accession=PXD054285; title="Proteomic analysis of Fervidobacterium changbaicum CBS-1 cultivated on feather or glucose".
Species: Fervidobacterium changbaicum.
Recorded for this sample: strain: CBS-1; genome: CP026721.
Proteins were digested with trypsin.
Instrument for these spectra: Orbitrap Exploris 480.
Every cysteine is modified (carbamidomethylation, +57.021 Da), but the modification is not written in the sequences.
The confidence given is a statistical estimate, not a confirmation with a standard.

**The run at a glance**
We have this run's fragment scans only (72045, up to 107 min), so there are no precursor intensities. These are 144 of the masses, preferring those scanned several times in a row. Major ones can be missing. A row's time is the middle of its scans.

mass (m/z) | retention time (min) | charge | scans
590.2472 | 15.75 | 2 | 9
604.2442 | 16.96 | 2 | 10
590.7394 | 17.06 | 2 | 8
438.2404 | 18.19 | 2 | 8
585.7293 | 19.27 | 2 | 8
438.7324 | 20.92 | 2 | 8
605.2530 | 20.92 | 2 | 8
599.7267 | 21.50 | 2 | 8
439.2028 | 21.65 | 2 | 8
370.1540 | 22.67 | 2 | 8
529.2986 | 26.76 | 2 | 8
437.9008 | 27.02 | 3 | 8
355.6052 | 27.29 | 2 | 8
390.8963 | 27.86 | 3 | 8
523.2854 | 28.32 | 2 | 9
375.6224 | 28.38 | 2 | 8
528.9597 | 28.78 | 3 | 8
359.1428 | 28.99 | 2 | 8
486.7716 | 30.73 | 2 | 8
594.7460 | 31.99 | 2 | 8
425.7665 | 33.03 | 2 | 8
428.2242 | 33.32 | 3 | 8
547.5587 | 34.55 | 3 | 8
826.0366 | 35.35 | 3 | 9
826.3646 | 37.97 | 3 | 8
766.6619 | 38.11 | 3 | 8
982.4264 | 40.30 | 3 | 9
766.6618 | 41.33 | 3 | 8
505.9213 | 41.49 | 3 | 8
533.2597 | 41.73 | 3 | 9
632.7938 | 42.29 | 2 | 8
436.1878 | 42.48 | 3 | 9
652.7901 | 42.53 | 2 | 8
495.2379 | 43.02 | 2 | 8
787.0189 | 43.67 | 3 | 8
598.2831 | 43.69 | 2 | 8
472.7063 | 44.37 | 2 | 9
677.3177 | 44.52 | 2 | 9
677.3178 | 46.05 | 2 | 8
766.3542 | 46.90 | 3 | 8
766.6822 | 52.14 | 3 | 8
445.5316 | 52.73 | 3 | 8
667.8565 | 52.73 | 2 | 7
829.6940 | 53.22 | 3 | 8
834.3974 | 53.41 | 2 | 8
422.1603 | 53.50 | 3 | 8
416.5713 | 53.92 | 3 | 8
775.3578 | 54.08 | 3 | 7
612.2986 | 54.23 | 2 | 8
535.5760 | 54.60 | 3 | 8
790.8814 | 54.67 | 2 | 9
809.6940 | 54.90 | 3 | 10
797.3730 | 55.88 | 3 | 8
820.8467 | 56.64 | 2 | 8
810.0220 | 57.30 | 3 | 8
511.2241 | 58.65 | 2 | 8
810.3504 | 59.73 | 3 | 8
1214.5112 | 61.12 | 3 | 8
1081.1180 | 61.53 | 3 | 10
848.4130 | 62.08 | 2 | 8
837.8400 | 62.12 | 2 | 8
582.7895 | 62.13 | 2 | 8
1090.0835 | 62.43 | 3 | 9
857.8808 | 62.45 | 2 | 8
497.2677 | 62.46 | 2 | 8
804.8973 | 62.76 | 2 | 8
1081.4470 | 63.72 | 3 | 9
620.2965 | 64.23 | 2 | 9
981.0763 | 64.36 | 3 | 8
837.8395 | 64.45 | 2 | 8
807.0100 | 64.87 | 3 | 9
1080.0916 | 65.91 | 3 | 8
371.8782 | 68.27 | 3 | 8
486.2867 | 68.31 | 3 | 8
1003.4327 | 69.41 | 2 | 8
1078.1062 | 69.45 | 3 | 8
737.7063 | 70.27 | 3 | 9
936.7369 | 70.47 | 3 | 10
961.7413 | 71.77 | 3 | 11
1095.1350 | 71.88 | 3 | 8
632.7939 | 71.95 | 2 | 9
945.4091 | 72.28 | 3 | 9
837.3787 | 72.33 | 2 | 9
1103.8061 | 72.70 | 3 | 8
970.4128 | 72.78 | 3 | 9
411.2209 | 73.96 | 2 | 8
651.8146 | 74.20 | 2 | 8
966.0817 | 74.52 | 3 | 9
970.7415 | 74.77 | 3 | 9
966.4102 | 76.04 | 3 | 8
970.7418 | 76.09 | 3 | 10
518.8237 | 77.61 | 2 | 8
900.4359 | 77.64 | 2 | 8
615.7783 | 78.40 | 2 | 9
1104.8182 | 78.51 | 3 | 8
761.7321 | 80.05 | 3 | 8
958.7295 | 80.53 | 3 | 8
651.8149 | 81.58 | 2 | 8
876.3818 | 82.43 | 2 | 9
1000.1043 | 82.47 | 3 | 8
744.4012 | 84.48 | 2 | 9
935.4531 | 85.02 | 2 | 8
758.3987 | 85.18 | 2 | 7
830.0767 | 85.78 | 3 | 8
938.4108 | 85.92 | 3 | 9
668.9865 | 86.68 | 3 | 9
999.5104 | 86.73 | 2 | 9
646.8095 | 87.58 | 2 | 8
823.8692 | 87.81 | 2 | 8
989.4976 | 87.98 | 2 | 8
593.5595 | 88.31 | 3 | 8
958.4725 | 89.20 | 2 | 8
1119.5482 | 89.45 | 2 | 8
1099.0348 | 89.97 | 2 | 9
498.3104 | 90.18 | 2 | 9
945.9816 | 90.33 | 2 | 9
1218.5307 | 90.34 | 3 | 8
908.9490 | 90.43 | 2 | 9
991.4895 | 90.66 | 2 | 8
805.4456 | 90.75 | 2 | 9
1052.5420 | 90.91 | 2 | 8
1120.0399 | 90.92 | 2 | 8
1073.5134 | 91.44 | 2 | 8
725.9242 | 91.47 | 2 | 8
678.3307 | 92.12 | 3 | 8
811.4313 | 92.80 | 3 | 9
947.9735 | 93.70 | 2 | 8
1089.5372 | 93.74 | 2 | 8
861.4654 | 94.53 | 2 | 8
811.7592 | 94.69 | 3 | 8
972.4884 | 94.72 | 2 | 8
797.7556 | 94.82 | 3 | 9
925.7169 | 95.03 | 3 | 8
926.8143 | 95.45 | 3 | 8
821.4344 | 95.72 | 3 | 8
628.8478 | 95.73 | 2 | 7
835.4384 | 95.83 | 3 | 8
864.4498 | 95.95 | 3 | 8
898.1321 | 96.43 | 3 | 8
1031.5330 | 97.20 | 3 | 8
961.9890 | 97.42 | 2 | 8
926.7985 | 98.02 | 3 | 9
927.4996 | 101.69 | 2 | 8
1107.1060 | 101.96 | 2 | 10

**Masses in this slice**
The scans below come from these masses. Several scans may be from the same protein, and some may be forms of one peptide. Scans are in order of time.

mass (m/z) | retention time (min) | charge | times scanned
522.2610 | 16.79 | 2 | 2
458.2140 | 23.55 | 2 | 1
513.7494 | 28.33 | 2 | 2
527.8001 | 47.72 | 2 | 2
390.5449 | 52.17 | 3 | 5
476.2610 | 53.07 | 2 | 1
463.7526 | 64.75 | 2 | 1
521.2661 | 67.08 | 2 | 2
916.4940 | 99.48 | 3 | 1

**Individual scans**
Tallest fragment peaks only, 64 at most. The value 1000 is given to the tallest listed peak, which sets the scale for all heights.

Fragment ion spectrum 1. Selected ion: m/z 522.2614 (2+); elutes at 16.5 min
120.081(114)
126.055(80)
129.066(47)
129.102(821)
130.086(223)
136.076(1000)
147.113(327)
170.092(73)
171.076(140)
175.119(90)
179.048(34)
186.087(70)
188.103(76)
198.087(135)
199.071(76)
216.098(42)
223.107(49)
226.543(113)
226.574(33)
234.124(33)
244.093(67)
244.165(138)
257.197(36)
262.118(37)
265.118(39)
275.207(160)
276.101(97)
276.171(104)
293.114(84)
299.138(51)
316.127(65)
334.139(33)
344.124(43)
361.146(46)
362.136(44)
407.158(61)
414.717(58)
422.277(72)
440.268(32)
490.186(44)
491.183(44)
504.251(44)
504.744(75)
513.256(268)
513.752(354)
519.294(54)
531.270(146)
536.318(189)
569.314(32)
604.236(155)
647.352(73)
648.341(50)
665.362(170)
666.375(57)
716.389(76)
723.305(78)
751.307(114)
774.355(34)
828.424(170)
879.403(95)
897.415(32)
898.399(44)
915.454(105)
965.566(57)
Proposed sequence: QSYENFKK
P(correct): 0.99
Explained peaks: [(147.11, "y1"), (275.21, "y2"), (422.28, "y3"), (536.32, "y4"), (665.36, "y5"), (828.42, "y6"), (414.72, "y6++"), (915.45, "y7"), (216.10, "b2"), (897.42, "b7"), (129.10, "y1-H2O"), (130.09, "y1-NH3"), (257.20, "y2-H2O"), (519.29, "y4-NH3"), (647.35, "y5-H2O"), (648.34, "y5-NH3"), (198.09, "b2-H2O"), (199.07, "b2-NH3"), (361.15, "b3-H2O"), (362.14, "b3-NH3"), (604.24, "b5-H2O"), (751.31, "b6-H2O"), (879.40, "b7-H2O"), (188.10, "a2"), (513.26, "precursor-H2O++"), (513.75, "precursor-NH3++"), (234.12, "int NF-CO"), (244.09, "int EN"), (262.12, "int NF"), (265.12, "int YE-CO"), (276.17, "int FK"), (293.11, "int YE"), (407.16, "int YEN"), (120.08, "immonium F"), (136.08, "immonium Y")]

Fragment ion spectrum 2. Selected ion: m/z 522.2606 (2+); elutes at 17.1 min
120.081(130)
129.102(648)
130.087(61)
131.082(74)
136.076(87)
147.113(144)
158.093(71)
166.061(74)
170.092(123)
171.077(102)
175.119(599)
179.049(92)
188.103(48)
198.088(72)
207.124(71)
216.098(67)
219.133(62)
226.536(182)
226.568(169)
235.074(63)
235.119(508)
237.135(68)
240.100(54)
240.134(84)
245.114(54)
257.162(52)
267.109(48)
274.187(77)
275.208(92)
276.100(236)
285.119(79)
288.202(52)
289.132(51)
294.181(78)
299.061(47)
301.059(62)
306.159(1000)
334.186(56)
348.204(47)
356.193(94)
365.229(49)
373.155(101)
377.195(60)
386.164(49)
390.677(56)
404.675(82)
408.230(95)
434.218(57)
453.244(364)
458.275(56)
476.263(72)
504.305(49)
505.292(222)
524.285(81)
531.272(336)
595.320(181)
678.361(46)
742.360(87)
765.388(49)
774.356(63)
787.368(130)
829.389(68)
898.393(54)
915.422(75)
Proposed sequence: KQSYENFK
P(correct): 0.85
Explained peaks: [(147.11, "y1"), (294.18, "y2"), (408.23, "y3"), (787.37, "y6"), (915.42, "y7"), (257.16, "b2"), (129.10, "y1-H2O"), (130.09, "y1-NH3"), (898.39, "y7-NH3"), (240.13, "b2-NH3"), (120.08, "immonium F"), (136.08, "immonium Y")]

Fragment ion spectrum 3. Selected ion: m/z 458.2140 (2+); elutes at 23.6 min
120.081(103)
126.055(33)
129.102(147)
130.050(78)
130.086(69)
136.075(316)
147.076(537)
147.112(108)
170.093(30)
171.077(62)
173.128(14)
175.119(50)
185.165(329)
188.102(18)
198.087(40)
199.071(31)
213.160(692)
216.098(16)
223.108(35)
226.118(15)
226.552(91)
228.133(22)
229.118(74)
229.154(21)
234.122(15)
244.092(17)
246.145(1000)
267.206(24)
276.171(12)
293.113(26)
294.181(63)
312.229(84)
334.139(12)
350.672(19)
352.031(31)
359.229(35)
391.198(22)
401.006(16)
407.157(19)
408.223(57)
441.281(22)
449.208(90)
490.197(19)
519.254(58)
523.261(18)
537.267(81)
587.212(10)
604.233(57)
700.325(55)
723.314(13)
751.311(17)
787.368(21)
Relative to scan 2, the neutral mass is about 128.09 Da lighter. Shared peaks include scan 2's y1, y2, y3 and y6.
Proposed sequence: QSYENFK
P(correct): 0.99
Explained peaks: [(147.11, "y1"), (294.18, "y2"), (408.22, "y3"), (537.27, "y4"), (700.33, "y5"), (350.67, "y5++"), (787.37, "y6"), (216.10, "b2"), (129.10, "y1-H2O"), (130.09, "y1-NH3"), (276.17, "y2-H2O"), (391.20, "y3-NH3"), (519.25, "y4-H2O"), (198.09, "b2-H2O"), (199.07, "b2-NH3"), (490.20, "b4-H2O"), (604.23, "b5-H2O"), (751.31, "b6-H2O"), (188.10, "a2"), (449.21, "precursor-H2O++"), (407.16, "int YEN"), (120.08, "immonium F"), (136.08, "immonium Y")]

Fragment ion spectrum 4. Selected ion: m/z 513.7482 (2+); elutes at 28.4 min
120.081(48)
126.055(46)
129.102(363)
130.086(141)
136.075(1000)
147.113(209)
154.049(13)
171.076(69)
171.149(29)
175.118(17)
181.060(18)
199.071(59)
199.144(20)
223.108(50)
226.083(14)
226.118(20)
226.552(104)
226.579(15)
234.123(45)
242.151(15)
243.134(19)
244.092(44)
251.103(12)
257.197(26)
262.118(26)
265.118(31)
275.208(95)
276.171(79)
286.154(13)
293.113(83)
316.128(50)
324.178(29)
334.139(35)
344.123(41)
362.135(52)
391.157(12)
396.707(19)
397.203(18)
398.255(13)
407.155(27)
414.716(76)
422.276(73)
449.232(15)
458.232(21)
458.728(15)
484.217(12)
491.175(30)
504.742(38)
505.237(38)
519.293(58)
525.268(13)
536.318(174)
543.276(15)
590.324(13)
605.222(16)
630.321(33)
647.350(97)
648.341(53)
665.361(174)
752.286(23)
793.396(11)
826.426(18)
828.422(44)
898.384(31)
Compared with scan 1, this peptide measures about 17.03 Da lighter. Shared peaks include scan 1's y1, y2, y3, y4, y5, y6 and y6++. Shifted by that mass: that scan's b2 to 199.07.
Proposed sequence: (pyro)-QSYENFKK
P(correct): 0.99
Explained peaks: [(147.11, "y1"), (275.21, "y2"), (422.28, "y3"), (536.32, "y4"), (665.36, "y5"), (828.42, "y6"), (414.72, "y6++"), (458.23, "y7++"), (199.07, "b2"), (362.14, "b3"), (491.18, "b4"), (605.22, "b5"), (752.29, "b6"), (129.10, "y1-H2O"), (130.09, "y1-NH3"), (257.20, "y2-H2O"), (519.29, "y4-NH3"), (647.35, "y5-H2O"), (324.18, "y5-H2O++"), (181.06, "b2-H2O"), (344.12, "b3-H2O"), (171.08, "a2"), (334.14, "a3"), (504.74, "precursor-H2O++"), (505.24, "precursor-NH3++"), (223.11, "int SY-CO"), (226.08, "int EN-H2O"), (234.12, "int NF-CO"), (244.09, "int EN"), (251.10, "int SY"), (262.12, "int NF"), (265.12, "int YE-CO"), (276.17, "int FK"), (293.11, "int YE"), (407.16, "int YEN"), (120.08, "immonium F"), (136.08, "immonium Y")]

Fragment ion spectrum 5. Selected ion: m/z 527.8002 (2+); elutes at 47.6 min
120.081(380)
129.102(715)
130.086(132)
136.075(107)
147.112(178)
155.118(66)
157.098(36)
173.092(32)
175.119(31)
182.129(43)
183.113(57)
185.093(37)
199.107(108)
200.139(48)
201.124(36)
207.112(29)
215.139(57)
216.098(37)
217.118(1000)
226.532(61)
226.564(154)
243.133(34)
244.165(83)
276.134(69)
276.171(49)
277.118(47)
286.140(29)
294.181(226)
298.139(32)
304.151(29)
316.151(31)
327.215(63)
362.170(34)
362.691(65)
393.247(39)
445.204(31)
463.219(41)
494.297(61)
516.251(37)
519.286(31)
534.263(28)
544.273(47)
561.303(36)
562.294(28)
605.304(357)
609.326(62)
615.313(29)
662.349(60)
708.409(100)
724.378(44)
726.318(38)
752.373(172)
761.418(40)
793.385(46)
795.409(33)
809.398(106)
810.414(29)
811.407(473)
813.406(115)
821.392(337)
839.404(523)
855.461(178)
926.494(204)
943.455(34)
Proposed sequence: KAFVDTVFK
P(correct): 0.99
Explained peaks: [(147.11, "y1"), (294.18, "y2"), (393.25, "y3"), (494.30, "y4"), (609.33, "y5"), (855.46, "y7"), (926.49, "y8"), (200.14, "b2"), (561.30, "b5"), (662.35, "b6"), (761.42, "b7"), (129.10, "y1-H2O"), (130.09, "y1-NH3"), (276.17, "y2-H2O"), (182.13, "b2-H2O"), (183.11, "b2-NH3"), (544.27, "b5-NH3"), (519.29, "precursor-NH3++"), (298.14, "int VDT-H2O"), (316.15, "int VDT"), (362.17, "int FVD"), (463.22, "int FVDT"), (120.08, "immonium F")]

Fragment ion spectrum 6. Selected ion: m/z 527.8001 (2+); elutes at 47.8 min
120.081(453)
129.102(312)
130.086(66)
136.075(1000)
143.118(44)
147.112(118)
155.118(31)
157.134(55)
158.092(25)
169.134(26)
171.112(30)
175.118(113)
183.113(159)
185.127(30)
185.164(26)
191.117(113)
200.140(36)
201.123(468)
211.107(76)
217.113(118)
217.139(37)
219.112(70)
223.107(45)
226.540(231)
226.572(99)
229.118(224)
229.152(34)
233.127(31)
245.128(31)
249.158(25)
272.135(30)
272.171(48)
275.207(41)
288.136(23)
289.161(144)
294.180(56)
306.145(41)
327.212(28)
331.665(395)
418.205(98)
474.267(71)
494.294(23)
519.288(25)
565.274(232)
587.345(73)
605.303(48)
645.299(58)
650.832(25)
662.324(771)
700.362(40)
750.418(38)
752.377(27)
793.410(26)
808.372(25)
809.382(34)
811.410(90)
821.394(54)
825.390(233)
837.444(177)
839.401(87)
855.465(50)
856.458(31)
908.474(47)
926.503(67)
The same precursor as scan 5 and at about the same time. The peaks in common include that scan's b2, y1, y2, y4, y7 and y8.
Proposed sequence: KAFVDTVFK
P(correct): 0.95
Explained peaks: [(147.11, "y1"), (294.18, "y2"), (494.29, "y4"), (855.47, "y7"), (926.50, "y8"), (200.14, "b2"), (908.47, "b8"), (129.10, "y1-H2O"), (130.09, "y1-NH3"), (837.44, "y7-H2O"), (183.11, "b2-NH3"), (519.29, "precursor-NH3++"), (120.08, "immonium F")]
Likely co-fragmented peptide: EVYPFENR (2+, m/z 527.25): y1 175.12, b2 229.12, y2 289.16, y3 418.21, y4 565.27, y5 662.32, y6 825.39

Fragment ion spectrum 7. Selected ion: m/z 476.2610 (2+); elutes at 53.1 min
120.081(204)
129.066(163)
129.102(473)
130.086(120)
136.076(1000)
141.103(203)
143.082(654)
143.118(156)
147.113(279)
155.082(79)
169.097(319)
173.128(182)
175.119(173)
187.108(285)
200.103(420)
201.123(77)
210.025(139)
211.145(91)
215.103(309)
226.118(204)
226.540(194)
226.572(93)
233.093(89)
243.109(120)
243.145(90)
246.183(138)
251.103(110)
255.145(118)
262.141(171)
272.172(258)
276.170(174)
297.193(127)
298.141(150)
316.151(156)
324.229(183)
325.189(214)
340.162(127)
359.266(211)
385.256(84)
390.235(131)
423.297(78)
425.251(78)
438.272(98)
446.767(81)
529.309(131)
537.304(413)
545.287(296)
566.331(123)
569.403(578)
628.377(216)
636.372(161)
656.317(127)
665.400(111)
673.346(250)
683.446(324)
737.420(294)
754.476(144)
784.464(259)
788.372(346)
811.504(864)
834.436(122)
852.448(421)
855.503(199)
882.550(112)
Proposed sequence: VDTVFKDK
P(correct): 0.99
Explained peaks: [(147.11, "y1"), (262.14, "y2"), (390.24, "y3"), (537.30, "y4"), (636.37, "y5"), (737.42, "y6"), (852.45, "y7"), (215.10, "b2"), (316.15, "b3"), (129.10, "y1-H2O"), (130.09, "y1-NH3"), (834.44, "y7-H2O"), (298.14, "b3-H2O"), (187.11, "a2"), (120.08, "immonium F")]

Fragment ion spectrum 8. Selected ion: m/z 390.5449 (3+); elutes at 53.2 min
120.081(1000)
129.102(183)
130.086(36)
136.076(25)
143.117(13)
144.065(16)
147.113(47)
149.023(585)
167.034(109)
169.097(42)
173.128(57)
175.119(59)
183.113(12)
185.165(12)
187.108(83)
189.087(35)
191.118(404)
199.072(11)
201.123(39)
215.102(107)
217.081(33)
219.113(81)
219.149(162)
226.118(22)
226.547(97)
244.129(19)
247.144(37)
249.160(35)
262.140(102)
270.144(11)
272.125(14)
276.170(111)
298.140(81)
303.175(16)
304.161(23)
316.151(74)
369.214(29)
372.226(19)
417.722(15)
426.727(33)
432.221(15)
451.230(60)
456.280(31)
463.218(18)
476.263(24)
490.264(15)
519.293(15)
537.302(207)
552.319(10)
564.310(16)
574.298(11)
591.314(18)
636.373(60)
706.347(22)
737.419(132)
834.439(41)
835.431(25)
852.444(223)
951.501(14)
Relative to scan 7, this peptide measures about 218.11 Da heavier. The peaks in common include that scan's y1, y2, y4, y5, y6 and y7.
Proposed sequence: AFVDTVFKDK
P(correct): 0.99
Explained peaks: [(147.11, "y1"), (262.14, "y2"), (537.30, "y4"), (636.37, "y5"), (737.42, "y6"), (369.21, "y6++"), (852.44, "y7"), (426.73, "y7++"), (476.26, "y8++"), (219.11, "b2"), (129.10, "y1-H2O"), (130.09, "y1-NH3"), (244.13, "y2-H2O"), (372.23, "y3-H2O"), (187.11, "y3-NH3++"), (519.29, "y4-H2O"), (834.44, "y7-H2O"), (417.72, "y7-H2O++"), (191.12, "a2"), (173.13, "int TV-CO"), (183.11, "int TV-H2O"), (189.09, "int DT-CO"), (199.07, "int DT-H2O"), (201.12, "int TV"), (215.10, "int VD"), (217.08, "int DT"), (219.15, "int FV-CO"), (247.14, "int FV"), (276.17, "int FK"), (298.14, "int VDT-H2O"), (316.15, "int VDT"), (463.22, "int FVDT"), (490.26, "int VFKD"), (120.08, "immonium F")]

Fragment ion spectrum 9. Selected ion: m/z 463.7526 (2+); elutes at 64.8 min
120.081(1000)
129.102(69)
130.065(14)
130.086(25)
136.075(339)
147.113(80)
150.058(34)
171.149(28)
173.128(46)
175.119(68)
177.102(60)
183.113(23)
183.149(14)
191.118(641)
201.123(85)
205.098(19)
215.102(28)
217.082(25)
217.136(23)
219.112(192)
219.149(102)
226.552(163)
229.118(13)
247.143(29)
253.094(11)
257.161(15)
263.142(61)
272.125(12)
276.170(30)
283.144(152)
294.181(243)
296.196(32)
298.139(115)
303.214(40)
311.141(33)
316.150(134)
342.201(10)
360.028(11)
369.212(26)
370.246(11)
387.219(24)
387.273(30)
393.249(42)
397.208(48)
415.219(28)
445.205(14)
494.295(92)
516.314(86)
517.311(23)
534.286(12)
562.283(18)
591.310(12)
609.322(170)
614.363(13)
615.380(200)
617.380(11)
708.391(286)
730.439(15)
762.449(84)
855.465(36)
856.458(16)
Relative to scan 6, the neutral mass is about 128.10 Da lighter. Shared peaks include that scan's y1, y2, y4 and y7.
Proposed sequence: AFVDTVFK
P(correct): 0.99
Explained peaks: [(147.11, "y1"), (294.18, "y2"), (393.25, "y3"), (494.30, "y4"), (609.32, "y5"), (708.39, "y6"), (855.47, "y7"), (219.11, "b2"), (129.10, "y1-H2O"), (130.09, "y1-NH3"), (276.17, "y2-H2O"), (591.31, "y5-H2O"), (191.12, "a2"), (173.13, "int TV-CO"), (183.11, "int TV-H2O"), (201.12, "int TV"), (215.10, "int VD"), (217.08, "int DT"), (219.15, "int FV-CO"), (247.14, "int FV"), (298.14, "int VDT-H2O"), (316.15, "int VDT"), (415.22, "int VDTV"), (120.08, "immonium F")]
Likely co-fragmented peptide: YFVELVR (2+, m/z 463.26): y1 175.12, b2 311.14, y3 387.27, y4 516.31, y5 615.38, y6 762.45

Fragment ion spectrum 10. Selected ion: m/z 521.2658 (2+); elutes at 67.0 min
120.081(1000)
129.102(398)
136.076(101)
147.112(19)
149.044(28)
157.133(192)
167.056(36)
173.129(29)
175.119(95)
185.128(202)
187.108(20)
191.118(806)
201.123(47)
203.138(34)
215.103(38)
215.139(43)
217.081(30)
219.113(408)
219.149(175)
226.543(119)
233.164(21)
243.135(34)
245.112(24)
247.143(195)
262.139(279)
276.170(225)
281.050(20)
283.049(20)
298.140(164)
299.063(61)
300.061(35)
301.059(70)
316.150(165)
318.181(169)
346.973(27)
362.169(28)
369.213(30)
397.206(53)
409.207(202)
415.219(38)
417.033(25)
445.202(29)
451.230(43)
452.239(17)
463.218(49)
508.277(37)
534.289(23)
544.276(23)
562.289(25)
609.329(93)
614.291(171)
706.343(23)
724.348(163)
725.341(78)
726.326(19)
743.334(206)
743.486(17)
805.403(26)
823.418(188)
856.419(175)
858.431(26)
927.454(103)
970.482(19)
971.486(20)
Compared with scan 9, the neutral mass is about 115.03 Da heavier. Recurring here: scan 9's b2. Moved by the same mass: that scan's y1 to 262.14 (y2 here), y2 to 409.21 (y3 here), y3 to 508.28 (y4 here), y4 to 609.33 (y5 here), y5 to 724.35 (y6 here).
Proposed sequence: AFVDTVFKD
P(correct): 0.99
Explained peaks: [(262.14, "y2"), (409.21, "y3"), (508.28, "y4"), (609.33, "y5"), (724.35, "y6"), (823.42, "y7"), (970.48, "y8"), (219.11, "b2"), (318.18, "b3"), (245.11, "y2-NH3"), (706.34, "y6-H2O"), (805.40, "y7-H2O"), (191.12, "a2"), (173.13, "int TV-CO"), (187.11, "int VD-CO"), (201.12, "int TV"), (215.10, "int VD"), (217.08, "int DT"), (219.15, "int FV-CO"), (247.14, "int FV"), (276.17, "int FK"), (298.14, "int VDT-H2O"), (316.15, "int VDT"), (362.17, "int FVD"), (415.22, "int VDTV"), (463.22, "int FVDT"), (120.08, "immonium F"), (971.49, "y8 M+1")]

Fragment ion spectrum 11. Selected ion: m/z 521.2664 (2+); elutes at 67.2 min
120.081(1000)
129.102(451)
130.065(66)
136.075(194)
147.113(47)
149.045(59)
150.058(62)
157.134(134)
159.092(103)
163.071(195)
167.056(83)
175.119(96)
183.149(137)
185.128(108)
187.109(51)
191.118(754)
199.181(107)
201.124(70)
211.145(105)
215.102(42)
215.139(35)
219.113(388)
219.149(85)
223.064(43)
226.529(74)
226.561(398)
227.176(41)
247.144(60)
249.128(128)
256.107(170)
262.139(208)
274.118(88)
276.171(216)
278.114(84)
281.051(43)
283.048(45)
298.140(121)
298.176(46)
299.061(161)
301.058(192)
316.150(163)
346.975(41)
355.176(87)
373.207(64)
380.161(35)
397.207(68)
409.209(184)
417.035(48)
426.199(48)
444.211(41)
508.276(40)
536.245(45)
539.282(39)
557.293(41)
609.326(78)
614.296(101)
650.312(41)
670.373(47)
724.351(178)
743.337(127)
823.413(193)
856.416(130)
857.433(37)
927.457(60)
Same precursor as scan 10 and at about the same time. Recurring here: that scan's b2, y2, y3, y4, y5, y6 and y7.
Proposed sequence: AFVDTVFKD
P(correct): 0.99
Explained peaks: [(262.14, "y2"), (409.21, "y3"), (508.28, "y4"), (609.33, "y5"), (724.35, "y6"), (823.41, "y7"), (219.11, "b2"), (191.12, "a2"), (298.14, "int VDT-H2O"), (316.15, "int VDT"), (120.08, "immonium F")]

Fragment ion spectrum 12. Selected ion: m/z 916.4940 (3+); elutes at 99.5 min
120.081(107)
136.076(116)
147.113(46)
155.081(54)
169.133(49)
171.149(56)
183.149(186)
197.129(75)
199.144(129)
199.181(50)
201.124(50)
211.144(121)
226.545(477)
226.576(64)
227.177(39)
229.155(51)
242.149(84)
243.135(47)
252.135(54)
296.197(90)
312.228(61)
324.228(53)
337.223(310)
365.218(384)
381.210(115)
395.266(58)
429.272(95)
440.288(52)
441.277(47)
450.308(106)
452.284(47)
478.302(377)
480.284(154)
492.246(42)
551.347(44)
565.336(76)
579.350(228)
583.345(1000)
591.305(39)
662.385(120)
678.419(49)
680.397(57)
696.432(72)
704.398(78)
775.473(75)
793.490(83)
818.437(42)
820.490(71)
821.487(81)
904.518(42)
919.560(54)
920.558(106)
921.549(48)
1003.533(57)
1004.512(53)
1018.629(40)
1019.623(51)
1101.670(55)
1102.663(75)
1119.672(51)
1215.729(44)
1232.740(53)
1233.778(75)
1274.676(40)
Proposed sequence: LIVNNLPFIYISEDLANNPEFALK
P(correct): 0.90
Explained peaks: [(147.11, "y1"), (478.30, "y4"), (704.40, "y6"), (818.44, "y7"), (227.18, "b2"), (440.29, "b4"), (199.18, "a2"), (120.08, "immonium F"), (136.08, "immonium Y")]

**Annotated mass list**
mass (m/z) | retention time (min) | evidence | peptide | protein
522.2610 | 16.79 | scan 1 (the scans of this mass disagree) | QSYENFKK | Uncharacterized protein (A0ABX5QRW9)
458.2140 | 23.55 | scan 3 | QSYENFK | Uncharacterized protein (A0ABX5QRW9)
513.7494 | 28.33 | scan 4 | (pyro)-QSYENFKK | Uncharacterized protein (A0ABX5QRW9)
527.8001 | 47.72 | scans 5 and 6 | KAFVDTVFK | Uncharacterized protein (A0ABX5QRW9)
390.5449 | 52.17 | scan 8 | AFVDTVFKDK | Uncharacterized protein (A0ABX5QRW9)
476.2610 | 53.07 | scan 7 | VDTVFKDK | Uncharacterized protein (A0ABX5QRW9)
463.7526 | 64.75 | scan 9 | AFVDTVFK | Uncharacterized protein (A0ABX5QRW9)
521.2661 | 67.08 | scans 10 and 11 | AFVDTVFKD | Uncharacterized protein (A0ABX5QRW9)
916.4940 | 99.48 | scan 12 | LIVNNLPFIYISEDLANNPEFALK | Uncharacterized protein (A0ABX5QRW9)

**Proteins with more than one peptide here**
- Scans 1, 2, 3, 4, 5, 6, 7, 8, 9, 10, 11 and 12: 9 peptides of Uncharacterized protein (CBS1_04960, A0ABX5QRW9). These scans cover residues 412-430 and 445-468 of its 521 residues.